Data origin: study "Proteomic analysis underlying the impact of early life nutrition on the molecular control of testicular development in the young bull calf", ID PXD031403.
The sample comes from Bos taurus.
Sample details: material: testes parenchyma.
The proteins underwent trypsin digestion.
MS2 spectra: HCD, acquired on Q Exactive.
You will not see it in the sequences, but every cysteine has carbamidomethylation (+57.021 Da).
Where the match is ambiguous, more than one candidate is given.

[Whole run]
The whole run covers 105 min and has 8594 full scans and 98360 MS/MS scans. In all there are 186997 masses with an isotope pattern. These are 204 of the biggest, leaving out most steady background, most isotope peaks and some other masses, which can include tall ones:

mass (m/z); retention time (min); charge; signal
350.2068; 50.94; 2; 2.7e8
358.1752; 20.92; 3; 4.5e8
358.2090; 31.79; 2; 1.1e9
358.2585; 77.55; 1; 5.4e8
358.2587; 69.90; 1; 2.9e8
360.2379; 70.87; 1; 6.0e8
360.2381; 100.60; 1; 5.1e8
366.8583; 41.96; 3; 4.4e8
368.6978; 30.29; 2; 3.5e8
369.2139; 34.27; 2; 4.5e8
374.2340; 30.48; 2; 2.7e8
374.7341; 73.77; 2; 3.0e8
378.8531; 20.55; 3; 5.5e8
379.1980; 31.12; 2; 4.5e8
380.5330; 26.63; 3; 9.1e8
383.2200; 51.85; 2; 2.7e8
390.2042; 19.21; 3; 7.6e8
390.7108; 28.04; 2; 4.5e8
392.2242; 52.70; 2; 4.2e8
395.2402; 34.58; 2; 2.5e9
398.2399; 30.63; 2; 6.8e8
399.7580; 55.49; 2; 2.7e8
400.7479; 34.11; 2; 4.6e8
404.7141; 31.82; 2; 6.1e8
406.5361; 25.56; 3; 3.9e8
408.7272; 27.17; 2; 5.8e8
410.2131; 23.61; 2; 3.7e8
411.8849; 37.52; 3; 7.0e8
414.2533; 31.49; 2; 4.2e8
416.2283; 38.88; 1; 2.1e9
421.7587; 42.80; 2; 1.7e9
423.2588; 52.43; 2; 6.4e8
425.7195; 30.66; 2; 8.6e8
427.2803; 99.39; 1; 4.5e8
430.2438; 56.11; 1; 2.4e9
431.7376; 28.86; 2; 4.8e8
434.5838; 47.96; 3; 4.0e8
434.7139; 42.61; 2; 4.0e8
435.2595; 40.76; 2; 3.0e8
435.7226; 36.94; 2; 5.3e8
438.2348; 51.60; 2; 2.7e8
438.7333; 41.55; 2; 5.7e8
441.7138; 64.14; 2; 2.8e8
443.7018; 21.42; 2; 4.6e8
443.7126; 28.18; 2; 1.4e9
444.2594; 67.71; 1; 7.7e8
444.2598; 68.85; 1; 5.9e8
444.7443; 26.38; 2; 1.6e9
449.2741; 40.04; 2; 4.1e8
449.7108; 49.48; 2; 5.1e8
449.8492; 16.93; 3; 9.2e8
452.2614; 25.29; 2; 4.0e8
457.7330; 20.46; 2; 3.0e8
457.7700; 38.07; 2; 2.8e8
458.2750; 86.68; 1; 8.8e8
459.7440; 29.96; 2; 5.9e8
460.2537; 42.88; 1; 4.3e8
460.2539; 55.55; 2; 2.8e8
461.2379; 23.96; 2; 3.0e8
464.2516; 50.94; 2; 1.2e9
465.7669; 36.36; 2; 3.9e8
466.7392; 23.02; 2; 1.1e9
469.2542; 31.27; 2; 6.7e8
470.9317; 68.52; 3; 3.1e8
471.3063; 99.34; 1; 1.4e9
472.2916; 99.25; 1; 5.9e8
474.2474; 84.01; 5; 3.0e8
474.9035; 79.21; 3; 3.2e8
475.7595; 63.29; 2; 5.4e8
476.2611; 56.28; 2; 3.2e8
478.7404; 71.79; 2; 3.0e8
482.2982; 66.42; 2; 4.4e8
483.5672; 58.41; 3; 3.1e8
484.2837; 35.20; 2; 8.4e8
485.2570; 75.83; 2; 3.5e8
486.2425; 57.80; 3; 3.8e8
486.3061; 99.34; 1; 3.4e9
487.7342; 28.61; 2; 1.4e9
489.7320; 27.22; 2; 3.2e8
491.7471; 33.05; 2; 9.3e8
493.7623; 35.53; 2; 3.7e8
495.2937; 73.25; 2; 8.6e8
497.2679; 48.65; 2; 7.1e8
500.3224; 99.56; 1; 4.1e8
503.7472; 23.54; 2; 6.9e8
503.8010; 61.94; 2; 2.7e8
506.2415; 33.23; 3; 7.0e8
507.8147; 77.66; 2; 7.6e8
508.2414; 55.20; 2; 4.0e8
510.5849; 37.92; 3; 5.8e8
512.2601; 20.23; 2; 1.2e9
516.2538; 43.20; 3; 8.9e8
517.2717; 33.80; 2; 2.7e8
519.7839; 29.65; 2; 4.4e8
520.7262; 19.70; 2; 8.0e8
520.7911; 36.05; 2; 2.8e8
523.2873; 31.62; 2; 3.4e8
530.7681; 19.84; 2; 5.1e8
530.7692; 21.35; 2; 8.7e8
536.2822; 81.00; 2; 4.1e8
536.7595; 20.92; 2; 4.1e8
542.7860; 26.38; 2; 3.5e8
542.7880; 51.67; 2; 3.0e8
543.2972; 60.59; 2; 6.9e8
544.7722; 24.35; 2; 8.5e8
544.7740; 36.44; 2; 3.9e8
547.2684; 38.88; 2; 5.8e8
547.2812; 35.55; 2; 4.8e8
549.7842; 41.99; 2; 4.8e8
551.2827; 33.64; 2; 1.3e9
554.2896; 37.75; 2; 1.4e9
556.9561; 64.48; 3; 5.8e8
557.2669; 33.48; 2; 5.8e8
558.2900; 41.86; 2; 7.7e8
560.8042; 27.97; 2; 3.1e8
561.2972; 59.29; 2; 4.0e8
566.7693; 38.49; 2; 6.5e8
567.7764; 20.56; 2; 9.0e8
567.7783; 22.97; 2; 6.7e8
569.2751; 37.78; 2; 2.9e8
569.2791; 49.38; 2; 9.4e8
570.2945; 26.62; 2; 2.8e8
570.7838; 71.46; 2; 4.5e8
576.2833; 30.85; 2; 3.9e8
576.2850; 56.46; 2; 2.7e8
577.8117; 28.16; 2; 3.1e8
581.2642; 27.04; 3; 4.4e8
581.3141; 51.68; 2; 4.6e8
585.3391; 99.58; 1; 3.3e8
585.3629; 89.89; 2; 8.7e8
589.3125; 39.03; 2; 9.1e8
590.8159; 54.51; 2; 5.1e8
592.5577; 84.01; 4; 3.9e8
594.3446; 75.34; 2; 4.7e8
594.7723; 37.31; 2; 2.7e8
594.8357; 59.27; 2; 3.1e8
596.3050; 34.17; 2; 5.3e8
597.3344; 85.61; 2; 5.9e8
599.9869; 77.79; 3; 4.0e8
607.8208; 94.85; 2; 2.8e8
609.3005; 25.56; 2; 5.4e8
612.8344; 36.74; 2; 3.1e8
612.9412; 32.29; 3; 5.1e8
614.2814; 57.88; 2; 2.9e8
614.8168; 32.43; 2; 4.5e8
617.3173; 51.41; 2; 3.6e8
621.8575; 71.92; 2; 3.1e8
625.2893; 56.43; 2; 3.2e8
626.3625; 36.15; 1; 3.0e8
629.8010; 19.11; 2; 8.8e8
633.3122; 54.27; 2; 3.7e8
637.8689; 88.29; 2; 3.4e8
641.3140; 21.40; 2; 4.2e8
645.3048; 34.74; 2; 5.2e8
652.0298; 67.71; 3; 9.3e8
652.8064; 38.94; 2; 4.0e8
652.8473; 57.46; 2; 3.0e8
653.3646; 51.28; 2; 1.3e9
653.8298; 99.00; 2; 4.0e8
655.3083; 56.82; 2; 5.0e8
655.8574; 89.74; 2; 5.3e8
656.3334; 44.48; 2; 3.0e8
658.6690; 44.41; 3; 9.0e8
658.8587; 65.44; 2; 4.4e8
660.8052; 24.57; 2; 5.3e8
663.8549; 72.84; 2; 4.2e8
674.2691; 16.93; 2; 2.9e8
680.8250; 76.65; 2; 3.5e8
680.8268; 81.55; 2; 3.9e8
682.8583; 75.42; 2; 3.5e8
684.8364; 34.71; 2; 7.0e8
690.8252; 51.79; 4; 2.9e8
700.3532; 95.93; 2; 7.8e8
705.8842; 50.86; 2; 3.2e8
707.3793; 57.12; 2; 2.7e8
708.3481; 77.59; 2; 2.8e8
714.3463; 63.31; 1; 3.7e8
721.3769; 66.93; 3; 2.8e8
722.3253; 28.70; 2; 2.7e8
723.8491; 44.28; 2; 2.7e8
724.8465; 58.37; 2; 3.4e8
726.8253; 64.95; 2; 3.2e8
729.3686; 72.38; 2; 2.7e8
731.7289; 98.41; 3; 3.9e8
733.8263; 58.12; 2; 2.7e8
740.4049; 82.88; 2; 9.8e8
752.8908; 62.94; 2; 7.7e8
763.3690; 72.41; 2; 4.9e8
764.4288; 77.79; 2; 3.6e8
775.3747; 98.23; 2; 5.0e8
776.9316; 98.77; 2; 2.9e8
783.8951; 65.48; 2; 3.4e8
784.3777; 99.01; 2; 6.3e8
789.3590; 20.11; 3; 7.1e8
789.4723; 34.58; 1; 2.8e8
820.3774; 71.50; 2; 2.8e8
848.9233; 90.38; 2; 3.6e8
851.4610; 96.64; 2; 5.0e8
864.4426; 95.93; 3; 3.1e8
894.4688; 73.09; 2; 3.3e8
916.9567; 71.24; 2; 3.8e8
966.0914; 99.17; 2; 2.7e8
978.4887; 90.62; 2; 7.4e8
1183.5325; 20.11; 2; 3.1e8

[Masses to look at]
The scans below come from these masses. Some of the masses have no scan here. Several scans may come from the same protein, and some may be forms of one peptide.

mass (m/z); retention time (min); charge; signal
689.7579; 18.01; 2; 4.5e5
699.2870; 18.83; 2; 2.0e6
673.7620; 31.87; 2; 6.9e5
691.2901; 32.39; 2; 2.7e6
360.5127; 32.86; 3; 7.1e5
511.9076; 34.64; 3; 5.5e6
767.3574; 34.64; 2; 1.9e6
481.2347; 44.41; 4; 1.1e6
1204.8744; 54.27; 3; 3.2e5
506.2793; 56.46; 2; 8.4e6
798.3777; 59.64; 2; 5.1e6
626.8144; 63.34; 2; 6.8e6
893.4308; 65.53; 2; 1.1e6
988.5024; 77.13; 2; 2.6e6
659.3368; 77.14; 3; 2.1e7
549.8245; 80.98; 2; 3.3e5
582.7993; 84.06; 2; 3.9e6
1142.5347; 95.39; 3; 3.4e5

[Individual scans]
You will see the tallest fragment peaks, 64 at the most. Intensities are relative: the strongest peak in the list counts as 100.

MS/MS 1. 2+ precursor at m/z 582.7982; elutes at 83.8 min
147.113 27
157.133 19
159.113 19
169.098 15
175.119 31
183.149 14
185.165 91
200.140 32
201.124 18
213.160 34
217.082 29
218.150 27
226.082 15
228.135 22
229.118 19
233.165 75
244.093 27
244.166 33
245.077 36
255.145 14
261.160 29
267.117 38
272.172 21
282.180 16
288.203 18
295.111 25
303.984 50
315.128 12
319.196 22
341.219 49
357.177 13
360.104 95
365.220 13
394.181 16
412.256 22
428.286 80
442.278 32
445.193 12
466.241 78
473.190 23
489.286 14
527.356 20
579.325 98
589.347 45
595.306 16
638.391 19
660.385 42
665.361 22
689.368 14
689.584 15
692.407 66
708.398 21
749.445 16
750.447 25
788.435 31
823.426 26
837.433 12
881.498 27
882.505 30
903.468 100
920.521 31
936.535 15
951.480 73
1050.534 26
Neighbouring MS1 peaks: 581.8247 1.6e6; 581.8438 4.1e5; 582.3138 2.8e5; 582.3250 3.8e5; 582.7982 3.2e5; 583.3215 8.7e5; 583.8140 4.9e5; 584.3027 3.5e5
First choice: DEDLLLGSFR [high]
Source protein: Fetal and adult testis-expressed transcript protein homolog (FATE1, Q95LA0)
Marked peaks: 175.119 is y1; 217.082 is a2; 245.077 is b2; 360.104 is b3; 445.193 is a4; 466.241 is y4; 473.190 is b4; 579.325 is y5; 692.407 is y6; 920.521 is y8

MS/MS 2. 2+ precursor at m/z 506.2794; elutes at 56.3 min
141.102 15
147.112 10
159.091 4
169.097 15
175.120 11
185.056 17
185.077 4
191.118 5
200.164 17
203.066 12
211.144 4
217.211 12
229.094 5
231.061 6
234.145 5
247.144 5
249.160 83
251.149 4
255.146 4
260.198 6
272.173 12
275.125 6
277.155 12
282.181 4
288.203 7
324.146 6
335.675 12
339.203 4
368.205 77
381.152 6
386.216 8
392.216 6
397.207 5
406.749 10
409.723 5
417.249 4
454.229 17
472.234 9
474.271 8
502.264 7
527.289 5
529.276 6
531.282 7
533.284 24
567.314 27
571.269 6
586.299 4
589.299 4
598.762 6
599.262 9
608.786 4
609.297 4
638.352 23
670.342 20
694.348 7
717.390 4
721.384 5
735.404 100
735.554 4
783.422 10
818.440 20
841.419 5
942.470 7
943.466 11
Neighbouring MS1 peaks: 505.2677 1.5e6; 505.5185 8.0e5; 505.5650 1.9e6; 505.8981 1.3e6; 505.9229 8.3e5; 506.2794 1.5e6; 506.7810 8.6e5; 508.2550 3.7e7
First choice: YLPALGYSK [high]
Source protein: Tyrosine--tRNA ligase, cytoplasmic (YARS1, Q29465)
Marked peaks: 141.102 is int. PA-28; 147.112 is y1; 169.097 is int. PA; 211.144 is int. LP; 234.145 is y2; 249.160 is a2; 277.155 is b2; 282.181 is int. LPA; 339.203 is int. PALG; 368.205 is y7^2+; 397.207 is y3; 454.229 is y4; 502.264 is int. PALGY; 567.314 is y5; 589.299 is int. PALGYS; 638.352 is y6; 717.390 is y7-18; 735.404 is y7
Apparently also in the isolation window: DDNNLCLHFNPR/3 at m/z 505.57, with 175.120 is y1; 231.061 is b2; 272.173 is y2; 386.216 is y3; 533.284 is y4; 670.342 is y5; 783.422 is y6

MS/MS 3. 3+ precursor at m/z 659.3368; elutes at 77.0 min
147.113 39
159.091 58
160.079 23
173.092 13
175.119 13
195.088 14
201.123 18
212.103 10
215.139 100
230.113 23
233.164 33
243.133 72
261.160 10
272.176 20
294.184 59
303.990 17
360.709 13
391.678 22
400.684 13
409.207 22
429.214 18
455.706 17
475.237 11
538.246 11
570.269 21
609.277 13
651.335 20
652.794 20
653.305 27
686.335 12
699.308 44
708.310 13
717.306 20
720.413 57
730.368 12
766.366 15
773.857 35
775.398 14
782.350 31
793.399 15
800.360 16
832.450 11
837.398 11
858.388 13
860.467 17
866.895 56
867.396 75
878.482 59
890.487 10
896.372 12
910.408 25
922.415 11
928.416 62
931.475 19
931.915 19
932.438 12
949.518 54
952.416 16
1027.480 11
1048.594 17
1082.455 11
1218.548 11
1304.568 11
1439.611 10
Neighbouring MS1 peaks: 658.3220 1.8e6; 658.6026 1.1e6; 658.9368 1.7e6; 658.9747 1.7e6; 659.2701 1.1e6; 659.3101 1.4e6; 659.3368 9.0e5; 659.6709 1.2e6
First choice: GHVFEETQVAGTPMFVVK [high]
Source protein: Elongation factor 2 (EEF2, Q3SYU2)
Marked peaks: 147.113 is y1; 195.088 is b2; 212.103 is int. AGT-18; 230.113 is int. AGT; 360.709 is y6^2+; 391.678 is b7-18^2+; 400.684 is b7^2+; 455.706 is b8-18^2+; 475.237 is int. PMFV; 570.269 is b5; 699.308 is b6; 720.413 is y6; 782.350 is b7-18; 800.360 is b7; 860.467 is y8-18; 878.482 is y8; 910.408 is b8-18; 928.416 is b8; 949.518 is y9; 1027.480 is b9; 1048.594 is y10
Apparently also in the isolation window: IEWLESHQDADIEDFK/3 at m/z 658.97, with 243.133 is b2; 294.184 is y2; 409.207 is y3; 429.214 is b3; 651.335 is y5; 766.366 is y6; 837.398 is y7

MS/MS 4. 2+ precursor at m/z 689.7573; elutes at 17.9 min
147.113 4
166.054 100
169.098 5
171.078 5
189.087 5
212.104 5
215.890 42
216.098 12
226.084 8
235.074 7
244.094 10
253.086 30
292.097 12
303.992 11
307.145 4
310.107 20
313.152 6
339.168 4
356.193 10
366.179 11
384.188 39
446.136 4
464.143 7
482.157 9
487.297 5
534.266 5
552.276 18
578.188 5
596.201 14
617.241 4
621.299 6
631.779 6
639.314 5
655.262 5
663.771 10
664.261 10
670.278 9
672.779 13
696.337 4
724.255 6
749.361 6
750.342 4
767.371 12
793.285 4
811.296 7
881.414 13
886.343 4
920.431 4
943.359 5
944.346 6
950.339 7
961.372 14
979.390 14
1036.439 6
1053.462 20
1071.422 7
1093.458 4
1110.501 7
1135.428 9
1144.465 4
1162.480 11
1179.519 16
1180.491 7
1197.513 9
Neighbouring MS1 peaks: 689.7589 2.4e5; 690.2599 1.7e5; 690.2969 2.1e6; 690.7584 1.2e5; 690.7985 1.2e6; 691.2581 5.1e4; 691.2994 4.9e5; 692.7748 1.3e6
First choice: NEGQDAM[Oxidation]M[Oxidation]YCK [fairly high]
Source protein: Neuroplastin (NPTN, A0A3Q1LL79)
Marked peaks: 147.113 is y1; 216.098 is a2; 226.084 is b2-18; 244.094 is b2; 307.145 is y2; 617.241 is y4; 886.343 is y7-64; 950.339 is y7; 1071.422 is y9-64; 1135.428 is y9

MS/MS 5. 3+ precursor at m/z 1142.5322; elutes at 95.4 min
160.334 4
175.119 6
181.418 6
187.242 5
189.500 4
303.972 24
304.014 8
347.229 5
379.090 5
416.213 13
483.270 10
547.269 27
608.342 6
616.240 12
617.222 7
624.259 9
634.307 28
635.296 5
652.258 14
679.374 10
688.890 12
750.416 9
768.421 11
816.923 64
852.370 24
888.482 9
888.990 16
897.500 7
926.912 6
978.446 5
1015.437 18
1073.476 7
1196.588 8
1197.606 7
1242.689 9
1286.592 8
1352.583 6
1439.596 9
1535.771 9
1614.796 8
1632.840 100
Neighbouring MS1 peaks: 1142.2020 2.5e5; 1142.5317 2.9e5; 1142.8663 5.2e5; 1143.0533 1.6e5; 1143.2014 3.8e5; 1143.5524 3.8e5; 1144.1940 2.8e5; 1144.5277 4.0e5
First choice: VSQTPIAAGTGPNFSLSDLESSSYYSMSP[Oxidation]GAMR at M+1 [medium] / VSQTPIAAGTGPNFSLSDLESSSYYSMSPGAM[Oxidation]R at M+1 [very low]
Same sequence; the site is what is uncertain.
Source protein: Nuclear factor 1 (NFIA, A0AAA9T9F8)
Marked peaks for the leading candidate: 175.119 is y1; 416.213 is b4; 547.269 is y5; 608.342 is b6-18; 624.259 is y11-18^2+; 634.307 is y6; 679.374 is b7-18; 750.416 is b8-18; 768.421 is b8; 852.370 is y8; 1015.437 is y9; 1352.583 is y12; 1439.596 is y13

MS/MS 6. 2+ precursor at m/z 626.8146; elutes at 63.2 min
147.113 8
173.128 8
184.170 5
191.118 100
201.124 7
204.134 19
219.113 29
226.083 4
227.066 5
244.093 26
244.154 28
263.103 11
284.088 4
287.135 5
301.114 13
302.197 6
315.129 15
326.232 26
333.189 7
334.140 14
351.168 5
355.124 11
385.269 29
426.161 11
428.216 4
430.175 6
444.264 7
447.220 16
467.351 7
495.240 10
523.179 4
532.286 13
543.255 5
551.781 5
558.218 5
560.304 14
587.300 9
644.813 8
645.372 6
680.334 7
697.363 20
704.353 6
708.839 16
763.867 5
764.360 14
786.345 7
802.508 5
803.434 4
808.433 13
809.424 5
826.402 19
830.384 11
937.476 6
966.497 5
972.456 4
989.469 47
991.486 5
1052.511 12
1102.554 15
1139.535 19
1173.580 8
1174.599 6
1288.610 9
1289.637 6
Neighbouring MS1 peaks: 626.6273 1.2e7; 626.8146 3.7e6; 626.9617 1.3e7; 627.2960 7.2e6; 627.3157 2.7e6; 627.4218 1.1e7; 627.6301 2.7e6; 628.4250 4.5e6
First choice: ISDEYIAQWK [fairly high]
Source protein: Tyrosine--tRNA ligase, cytoplasmic (YARS1, Q29465)
Marked peaks: 147.113 is y1; 173.128 is a2; 201.124 is b2; 333.189 is y2; 532.286 is y4; 645.372 is y5; 808.433 is y6; 937.476 is y7; 1052.511 is y8; 1139.535 is y9

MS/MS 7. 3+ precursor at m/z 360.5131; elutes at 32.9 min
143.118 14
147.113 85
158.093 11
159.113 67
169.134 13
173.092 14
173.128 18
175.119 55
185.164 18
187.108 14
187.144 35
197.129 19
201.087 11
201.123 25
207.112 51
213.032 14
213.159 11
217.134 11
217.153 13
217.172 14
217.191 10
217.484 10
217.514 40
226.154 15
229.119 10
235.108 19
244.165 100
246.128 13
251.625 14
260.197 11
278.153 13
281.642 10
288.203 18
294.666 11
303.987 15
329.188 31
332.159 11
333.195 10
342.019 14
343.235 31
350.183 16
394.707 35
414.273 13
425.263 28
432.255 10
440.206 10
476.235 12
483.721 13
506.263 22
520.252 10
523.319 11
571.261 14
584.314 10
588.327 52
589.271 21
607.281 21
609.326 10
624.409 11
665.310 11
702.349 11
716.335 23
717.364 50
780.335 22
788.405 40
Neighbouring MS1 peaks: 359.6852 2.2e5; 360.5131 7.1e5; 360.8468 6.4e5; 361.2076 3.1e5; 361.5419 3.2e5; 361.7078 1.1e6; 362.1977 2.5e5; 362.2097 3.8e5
First choice: GAYAEYHLR [high]
Source protein: Fibrinogen alpha chain (FGA, F6QND5)
Marked peaks: 158.093 is y1-17; 175.119 is y1; 288.203 is y2; 294.666 is y4^2+; 350.183 is y5-18^2+; 394.707 is y6^2+; 425.263 is y3; 476.235 is y7^2+; 588.327 is y4; 717.364 is y5; 788.405 is y6

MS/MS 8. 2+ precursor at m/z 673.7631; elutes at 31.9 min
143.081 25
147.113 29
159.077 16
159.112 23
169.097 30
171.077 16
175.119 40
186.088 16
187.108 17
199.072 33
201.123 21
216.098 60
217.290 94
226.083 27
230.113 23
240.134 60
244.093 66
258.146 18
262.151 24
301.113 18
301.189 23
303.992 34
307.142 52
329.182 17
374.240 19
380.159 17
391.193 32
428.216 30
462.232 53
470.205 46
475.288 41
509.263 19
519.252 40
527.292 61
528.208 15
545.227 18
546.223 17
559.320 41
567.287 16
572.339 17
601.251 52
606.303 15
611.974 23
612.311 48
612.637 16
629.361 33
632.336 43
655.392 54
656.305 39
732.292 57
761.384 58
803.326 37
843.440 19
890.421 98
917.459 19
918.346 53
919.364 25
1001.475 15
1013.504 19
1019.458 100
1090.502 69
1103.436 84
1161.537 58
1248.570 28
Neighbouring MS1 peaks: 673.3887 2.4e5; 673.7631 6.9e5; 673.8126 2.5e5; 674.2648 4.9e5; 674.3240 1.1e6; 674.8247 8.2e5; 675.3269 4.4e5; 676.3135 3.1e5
Compared with scan 4, the neutral mass is about 31.99 Da lighter. Shared peaks include that scan's b2, y1 and y2. Moved by the same mass: that scan's y7 to 918.346, y9 to 1103.436.
First choice: NEGQDAMMYCK [high]
Source protein: Neuroplastin (NPTN, A0A3Q1LL79)
Marked peaks: 147.113 is y1; 216.098 is a2; 226.083 is b2-18; 244.093 is b2; 301.113 is b3; 307.142 is y2; 470.205 is y3; 601.251 is y4; 732.292 is y5; 803.326 is y6; 918.346 is y7; 1103.436 is y9
Apparently also in the isolation window: VSAAEEELQESR/2 at m/z 674.32, with 175.119 is y1; 187.108 is b2; 258.146 is b3; 262.151 is y2; 329.182 is b4; 391.193 is y3; 519.252 is y4; 632.336 is y5; 761.384 is y6; 890.421 is y7; 1090.502 is y9; 1161.537 is y10; 1248.570 is y11

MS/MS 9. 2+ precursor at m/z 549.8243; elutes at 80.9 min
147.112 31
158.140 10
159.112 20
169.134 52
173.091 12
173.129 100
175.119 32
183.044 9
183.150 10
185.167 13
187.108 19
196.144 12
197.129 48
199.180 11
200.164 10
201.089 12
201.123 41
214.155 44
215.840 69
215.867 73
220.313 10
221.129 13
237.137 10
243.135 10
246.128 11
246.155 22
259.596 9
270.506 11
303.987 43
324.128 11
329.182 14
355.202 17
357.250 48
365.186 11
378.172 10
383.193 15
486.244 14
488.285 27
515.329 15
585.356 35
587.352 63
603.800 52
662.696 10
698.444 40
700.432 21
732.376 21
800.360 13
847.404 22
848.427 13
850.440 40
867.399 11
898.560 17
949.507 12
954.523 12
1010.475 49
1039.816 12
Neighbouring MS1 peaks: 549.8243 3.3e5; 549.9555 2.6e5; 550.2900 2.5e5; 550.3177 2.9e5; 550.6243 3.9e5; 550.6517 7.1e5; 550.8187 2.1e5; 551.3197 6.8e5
First choice: EASLIIDPLK [high]
Source protein: Coiled-coil domain containing 102B (CCDC102B, A0AAA9TSY4)
Marked peaks: 147.112 is y1; 173.091 is a2; 201.089 is b2; 357.250 is y3; 383.193 is b4-18; 585.356 is y5; 698.444 is y6; 898.560 is y8
Apparently also in the isolation window: LLHDSGLNVIVLEAR/3 at m/z 550.32, with 175.119 is y1; 246.155 is y2; 488.285 is y4; 587.352 is y5; 700.432 is y6; 850.440 is b8; 949.507 is b9

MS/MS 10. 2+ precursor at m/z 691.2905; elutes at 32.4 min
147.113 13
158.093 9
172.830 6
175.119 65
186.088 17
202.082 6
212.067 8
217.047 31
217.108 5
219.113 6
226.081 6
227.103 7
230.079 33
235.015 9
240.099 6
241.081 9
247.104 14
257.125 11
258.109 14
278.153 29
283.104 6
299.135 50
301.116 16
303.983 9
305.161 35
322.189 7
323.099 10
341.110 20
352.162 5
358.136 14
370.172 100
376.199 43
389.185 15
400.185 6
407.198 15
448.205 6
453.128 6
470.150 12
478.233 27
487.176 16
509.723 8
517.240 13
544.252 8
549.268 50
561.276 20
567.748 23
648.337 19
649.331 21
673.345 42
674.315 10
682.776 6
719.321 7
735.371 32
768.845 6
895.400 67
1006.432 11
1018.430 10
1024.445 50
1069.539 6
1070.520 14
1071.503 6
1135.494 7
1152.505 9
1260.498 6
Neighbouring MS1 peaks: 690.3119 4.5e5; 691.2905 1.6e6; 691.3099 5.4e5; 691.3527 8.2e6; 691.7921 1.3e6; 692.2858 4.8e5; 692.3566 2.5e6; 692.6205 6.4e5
First choice: DNQECSVAAEMK [high]
Source protein: Fetal and adult testis-expressed transcript protein homolog (FATE1, Q95LA0)
Marked peaks: 147.113 is y1; 202.082 is a2; 212.067 is b2-18; 230.079 is b2; 240.099 is int. QE-18; 258.109 is int. QE; 278.153 is y2; 341.110 is b3-17; 358.136 is b3; 389.185 is y3-18; 407.198 is y3; 448.205 is y8^2+; 470.150 is b4-17; 478.233 is y4; 487.176 is b4; 549.268 is y5; 567.748 is y10-18^2+; 648.337 is y6; 682.776 is precursor-17^2+; 735.371 is y7; 895.400 is y8; 1006.432 is y9-18; 1024.445 is y9; 1152.505 is y10

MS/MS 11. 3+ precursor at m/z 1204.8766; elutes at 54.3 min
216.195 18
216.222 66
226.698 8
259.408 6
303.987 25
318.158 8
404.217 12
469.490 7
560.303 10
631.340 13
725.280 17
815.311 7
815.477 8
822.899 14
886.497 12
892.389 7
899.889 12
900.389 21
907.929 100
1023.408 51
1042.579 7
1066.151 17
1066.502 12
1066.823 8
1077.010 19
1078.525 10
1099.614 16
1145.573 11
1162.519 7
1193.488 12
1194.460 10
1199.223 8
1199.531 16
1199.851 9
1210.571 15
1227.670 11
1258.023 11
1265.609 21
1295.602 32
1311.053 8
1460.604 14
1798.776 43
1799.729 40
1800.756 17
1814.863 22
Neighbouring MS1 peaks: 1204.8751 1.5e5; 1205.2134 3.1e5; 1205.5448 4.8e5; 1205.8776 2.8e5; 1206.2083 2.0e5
First choice: GSEGSP[Oxidation]GHP[Oxidation]GQP[Oxidation]GPP[Oxidation]GP[Oxidation]PGAP[Oxidation]GPCCGAGGVAAIAGVGAEK [very low] / GSEGSP[Oxidation]GHP[Oxidation]GQP[Oxidation]GP[Oxidation]PGPP[Oxidation]GAP[Oxidation]GPCCGAGGVAAIAGVGAEK [very low]
Same sequence; the site is what is uncertain.
Source protein: Collagen type III alpha 1 chain (COL3A1, Q08E14), if the peptide is right
Marked peaks for the leading candidate: 404.217 is y4; 560.303 is y6; 631.340 is y7; 725.280 is b8; 815.477 is y9; 822.899 is y18^2+; 886.497 is y10; 899.889 is b20^2+; 900.389 is b20^2+ M+1; 907.929 is y20^2+; 1023.408 is b11; 1042.579 is y12; 1077.010 is y24^2+; 1099.614 is y13; 1193.488 is b13; 1210.571 is y27^2+; 1227.670 is y15; 1295.602 is y29^2+; 1460.604 is b16; 1798.776 is b20; 1814.863 is y20

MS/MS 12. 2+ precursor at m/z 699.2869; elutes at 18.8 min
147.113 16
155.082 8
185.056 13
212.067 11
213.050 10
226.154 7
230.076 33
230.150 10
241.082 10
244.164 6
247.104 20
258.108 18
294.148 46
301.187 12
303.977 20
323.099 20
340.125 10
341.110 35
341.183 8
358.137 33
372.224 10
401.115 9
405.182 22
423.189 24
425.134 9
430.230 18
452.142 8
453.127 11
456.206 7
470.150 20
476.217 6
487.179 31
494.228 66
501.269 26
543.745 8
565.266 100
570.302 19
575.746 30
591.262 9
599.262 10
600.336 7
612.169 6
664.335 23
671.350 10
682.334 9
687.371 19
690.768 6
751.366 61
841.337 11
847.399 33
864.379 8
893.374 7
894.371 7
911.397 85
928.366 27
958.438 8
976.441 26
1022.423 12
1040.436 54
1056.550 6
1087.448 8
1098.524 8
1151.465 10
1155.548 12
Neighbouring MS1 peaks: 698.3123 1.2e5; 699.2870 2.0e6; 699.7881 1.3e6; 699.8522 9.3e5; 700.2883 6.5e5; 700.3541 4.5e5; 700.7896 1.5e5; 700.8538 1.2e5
Compared with scan 10, the neutral mass is about 15.99 Da heavier. Shared peaks include scan 10's b2, b3, b4 and y1. Shifted by that mass: scan 10's y2 to 294.148, y3 to 423.189, y4 to 494.228, y5 to 565.266, y6 to 664.335.
First choice: DNQECSVAAEM[Oxidation]K [high]
Source protein: Fetal and adult testis-expressed transcript protein homolog (FATE1, Q95LA0)
Marked peaks: 147.113 is y1; 212.067 is b2-18; 213.050 is b2-17; 230.076 is b2; 230.150 is y2-64; 258.108 is int. QE; 294.148 is y2; 340.125 is b3-18; 341.110 is b3-17; 358.137 is b3; 405.182 is y3-18; 423.189 is y3; 430.230 is y4-64; 456.206 is y8^2+; 470.150 is b4-17; 476.217 is y4-18; 487.179 is b4; 494.228 is y4; 501.269 is y5-64; 565.266 is y5; 575.746 is y10-18^2+; 600.336 is y6-64; 664.335 is y6; 687.371 is y7-64; 690.768 is precursor-17^2+; 751.366 is y7; 847.399 is y8-64; 893.374 is y8-18; 894.371 is y8-17; 911.397 is y8; 976.441 is y9-64; 1022.423 is y9-18; 1040.436 is y9; 1151.465 is y10-17

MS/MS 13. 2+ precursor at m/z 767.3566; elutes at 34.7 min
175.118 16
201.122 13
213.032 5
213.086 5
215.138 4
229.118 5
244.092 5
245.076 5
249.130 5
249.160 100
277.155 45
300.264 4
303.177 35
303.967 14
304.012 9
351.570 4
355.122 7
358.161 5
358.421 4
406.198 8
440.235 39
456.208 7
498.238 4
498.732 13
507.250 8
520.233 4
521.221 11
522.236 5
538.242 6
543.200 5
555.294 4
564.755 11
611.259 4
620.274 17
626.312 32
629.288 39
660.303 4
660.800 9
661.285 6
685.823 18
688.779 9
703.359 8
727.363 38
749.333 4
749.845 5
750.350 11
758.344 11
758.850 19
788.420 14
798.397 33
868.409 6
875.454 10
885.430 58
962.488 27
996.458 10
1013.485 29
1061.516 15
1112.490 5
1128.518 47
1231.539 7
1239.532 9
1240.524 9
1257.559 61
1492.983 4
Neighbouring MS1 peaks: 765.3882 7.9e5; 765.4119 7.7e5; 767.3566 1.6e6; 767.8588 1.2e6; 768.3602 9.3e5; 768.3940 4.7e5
First choice: YLEDQSATWHQR [high]
Source protein: Fetal and adult testis-expressed transcript protein homolog (FATE1, Q95LA0)
Marked peaks: 175.118 is y1; 244.092 is int. DQ; 245.076 is int. ED; 249.160 is a2; 277.155 is b2; 303.177 is y2; 358.161 is int. LED; 406.198 is b3; 440.235 is y3; 498.238 is y8-18^2+; 498.732 is y8-17^2+; 507.250 is y8^2+; 521.221 is b4; 564.755 is y9^2+; 620.274 is y10-18^2+; 626.312 is y4; 629.288 is y10^2+; 685.823 is y11^2+; 727.363 is y5; 758.344 is precursor-18^2+; 758.850 is precursor-17^2+; 798.397 is y6; 868.409 is y7-17; 885.430 is y7; 996.458 is y8-17; 1013.485 is y8; 1128.518 is y9; 1231.539 is b10; 1239.532 is y10-18; 1240.524 is y10-17; 1257.559 is y10

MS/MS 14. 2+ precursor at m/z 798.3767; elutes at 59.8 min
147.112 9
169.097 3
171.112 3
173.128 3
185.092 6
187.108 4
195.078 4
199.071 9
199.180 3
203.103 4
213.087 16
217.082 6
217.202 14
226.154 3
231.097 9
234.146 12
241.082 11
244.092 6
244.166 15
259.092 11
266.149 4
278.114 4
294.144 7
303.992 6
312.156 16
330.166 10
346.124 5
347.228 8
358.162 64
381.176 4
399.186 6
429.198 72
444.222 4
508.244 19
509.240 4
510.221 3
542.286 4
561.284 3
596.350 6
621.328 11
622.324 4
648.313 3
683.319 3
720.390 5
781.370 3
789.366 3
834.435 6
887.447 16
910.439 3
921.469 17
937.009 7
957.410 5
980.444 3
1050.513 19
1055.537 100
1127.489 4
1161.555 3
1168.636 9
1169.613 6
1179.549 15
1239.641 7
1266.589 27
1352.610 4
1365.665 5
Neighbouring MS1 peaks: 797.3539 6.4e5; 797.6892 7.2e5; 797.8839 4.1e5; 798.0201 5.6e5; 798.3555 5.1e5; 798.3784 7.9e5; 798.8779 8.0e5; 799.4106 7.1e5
First choice: unknown

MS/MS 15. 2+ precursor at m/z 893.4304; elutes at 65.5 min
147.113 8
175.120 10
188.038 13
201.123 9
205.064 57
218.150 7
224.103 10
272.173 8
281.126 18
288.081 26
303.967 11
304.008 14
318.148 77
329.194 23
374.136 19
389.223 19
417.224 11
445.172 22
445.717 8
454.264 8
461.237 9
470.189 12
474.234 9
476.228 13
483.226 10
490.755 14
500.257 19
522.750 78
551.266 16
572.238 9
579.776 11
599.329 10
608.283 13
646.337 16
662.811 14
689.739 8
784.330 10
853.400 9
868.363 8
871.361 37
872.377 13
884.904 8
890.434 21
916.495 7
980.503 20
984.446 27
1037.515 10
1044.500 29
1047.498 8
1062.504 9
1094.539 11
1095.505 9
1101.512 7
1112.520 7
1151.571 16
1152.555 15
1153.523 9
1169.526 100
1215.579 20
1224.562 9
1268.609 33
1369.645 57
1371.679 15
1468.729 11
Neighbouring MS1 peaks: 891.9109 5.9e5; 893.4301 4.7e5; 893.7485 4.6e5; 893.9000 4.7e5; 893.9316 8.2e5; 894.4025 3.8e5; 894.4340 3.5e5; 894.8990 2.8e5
First choice: GM[Oxidation]LVTVGQLSCYDQAK [high]
Source protein: Mitochondrial dicarboxylate carrier (SLC25A10, F1MBS4)
Marked peaks: 147.113 is y1; 201.123 is y2-17; 205.064 is b2; 218.150 is y2; 318.148 is b3; 454.264 is b5-64; 461.237 is y4; 500.257 is b5-18; 599.329 is b6-18; 784.330 is y6; 871.361 is y7; 984.446 is y8; 1112.520 is y9; 1169.526 is y10; 1268.609 is y11; 1369.645 is y12; 1468.729 is y13

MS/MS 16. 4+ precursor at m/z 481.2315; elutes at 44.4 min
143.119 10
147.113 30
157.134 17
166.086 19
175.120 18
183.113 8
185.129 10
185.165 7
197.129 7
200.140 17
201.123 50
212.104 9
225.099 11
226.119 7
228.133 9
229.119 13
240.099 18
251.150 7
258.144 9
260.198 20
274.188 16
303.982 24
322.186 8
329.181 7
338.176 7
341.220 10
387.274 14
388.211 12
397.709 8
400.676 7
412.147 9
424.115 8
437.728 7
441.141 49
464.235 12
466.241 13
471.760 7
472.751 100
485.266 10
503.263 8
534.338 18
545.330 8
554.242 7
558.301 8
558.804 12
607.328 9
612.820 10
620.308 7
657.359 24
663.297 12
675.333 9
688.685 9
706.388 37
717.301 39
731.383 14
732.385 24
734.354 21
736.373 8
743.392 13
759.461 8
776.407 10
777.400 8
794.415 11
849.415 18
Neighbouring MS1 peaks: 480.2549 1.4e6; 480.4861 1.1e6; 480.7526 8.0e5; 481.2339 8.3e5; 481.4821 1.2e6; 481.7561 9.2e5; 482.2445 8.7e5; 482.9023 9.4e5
First choice: unknown

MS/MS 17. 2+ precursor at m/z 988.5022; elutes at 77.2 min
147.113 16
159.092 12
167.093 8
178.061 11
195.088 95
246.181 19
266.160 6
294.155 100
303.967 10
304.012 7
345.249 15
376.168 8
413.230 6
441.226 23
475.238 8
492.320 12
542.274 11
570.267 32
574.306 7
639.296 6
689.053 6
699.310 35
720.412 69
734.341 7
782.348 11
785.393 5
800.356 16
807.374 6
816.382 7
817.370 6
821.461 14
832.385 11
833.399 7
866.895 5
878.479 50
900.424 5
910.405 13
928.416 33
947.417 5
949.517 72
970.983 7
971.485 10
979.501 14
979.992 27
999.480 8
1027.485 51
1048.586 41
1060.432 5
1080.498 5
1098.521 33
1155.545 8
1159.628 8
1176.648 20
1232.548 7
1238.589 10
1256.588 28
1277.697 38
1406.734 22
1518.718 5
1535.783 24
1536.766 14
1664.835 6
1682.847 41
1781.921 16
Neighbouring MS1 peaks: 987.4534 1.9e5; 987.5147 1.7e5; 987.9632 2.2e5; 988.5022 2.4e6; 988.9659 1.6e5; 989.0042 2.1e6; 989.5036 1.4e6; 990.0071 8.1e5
Same neutral mass as scan 3, at another charge and at about the same time. Shared peaks include scan 3's b7, b8, b9, y1, y6, y8, y9 and y10.
First choice: GHVFEETQVAGTPMFVVK [high]
Source protein: Elongation factor 2 (EEF2, Q3SYU2)
Marked peaks: 147.113 is y1; 167.093 is a2; 195.088 is b2; 246.181 is y2; 266.160 is a3; 294.155 is b3; 345.249 is y3; 376.168 is int. PMF; 413.230 is a4; 441.226 is b4; 475.238 is int. PMFV; 492.320 is y4; 542.274 is a5; 570.267 is b5; 574.306 is int. PMFVV; 699.310 is b6; 720.412 is y6; 734.341 is b14-17^2+; 782.348 is b7-18; 800.356 is b7; 807.374 is b15-18^2+; 816.382 is b15^2+; 821.461 is y7; 878.479 is y8; 900.424 is a8; 910.405 is b8-18; 928.416 is b8; 949.517 is y9; 979.501 is precursor-18^2+; 979.992 is precursor-17^2+; 1027.485 is b9; 1048.586 is y10; 1080.498 is b10-18; 1098.521 is b10; 1155.545 is b11; 1159.628 is y11-17; 1176.648 is y11; 1238.589 is b12-18; 1256.588 is b12; 1277.697 is y12; 1406.734 is y13; 1535.783 is y14; 1664.835 is y15-18; 1682.847 is y15; 1781.921 is y16

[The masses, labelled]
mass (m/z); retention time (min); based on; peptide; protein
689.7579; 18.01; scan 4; NEGQDAM[Oxidation]M[Oxidation]YCK; NPTN
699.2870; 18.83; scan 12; DNQECSVAAEM[Oxidation]K; FATE1
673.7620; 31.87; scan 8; NEGQDAMMYCK; NPTN
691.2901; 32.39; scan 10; DNQECSVAAEMK; FATE1
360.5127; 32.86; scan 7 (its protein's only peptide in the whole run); GAYAEYHLR; FGA (rests on one peptide)
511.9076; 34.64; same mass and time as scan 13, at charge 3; YLEDQSATWHQR; FATE1
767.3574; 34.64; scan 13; YLEDQSATWHQR; FATE1
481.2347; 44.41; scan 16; unknown; -
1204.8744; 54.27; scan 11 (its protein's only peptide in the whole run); GSEGSP[Oxidation]GHP[Oxidation]GQP[Oxidation]GPP[Oxidation]GP[Oxidation]PGAP[Oxidation]GPCCGAGGVAAIAGVGAEK (only a guess); COL3A1, if the peptide is right (rests on one peptide)
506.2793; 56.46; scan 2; YLPALGYSK; YARS1
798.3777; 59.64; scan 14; unknown; -
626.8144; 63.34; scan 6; ISDEYIAQWK; YARS1
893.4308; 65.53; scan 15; GM[Oxidation]LVTVGQLSCYDQAK; SLC25A10
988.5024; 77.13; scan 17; GHVFEETQVAGTPMFVVK; EEF2
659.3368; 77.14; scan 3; GHVFEETQVAGTPMFVVK; EEF2
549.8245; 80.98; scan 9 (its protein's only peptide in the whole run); EASLIIDPLK; CCDC102B (rests on one peptide)
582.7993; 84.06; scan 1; DEDLLLGSFR; FATE1
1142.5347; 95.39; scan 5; VSQTPIAAGTGPNFSLSDLESSSYYSMSP[Oxidation]GAMR at M+1 (site uncertain); NFIA

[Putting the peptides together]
- Scans 1, 10, 12 and 13: 3 peptides of Fetal and adult testis-expressed transcript protein homolog (FATE1, Q95LA0). These scans cover residues 18-39 and 147-158 of its 180 residues.
- Scans 2 and 6: 2 peptides of Tyrosine--tRNA ligase, cytoplasmic (YARS1, Q29465). These scans cover residues 198-206 and 497-506 of its 528 residues.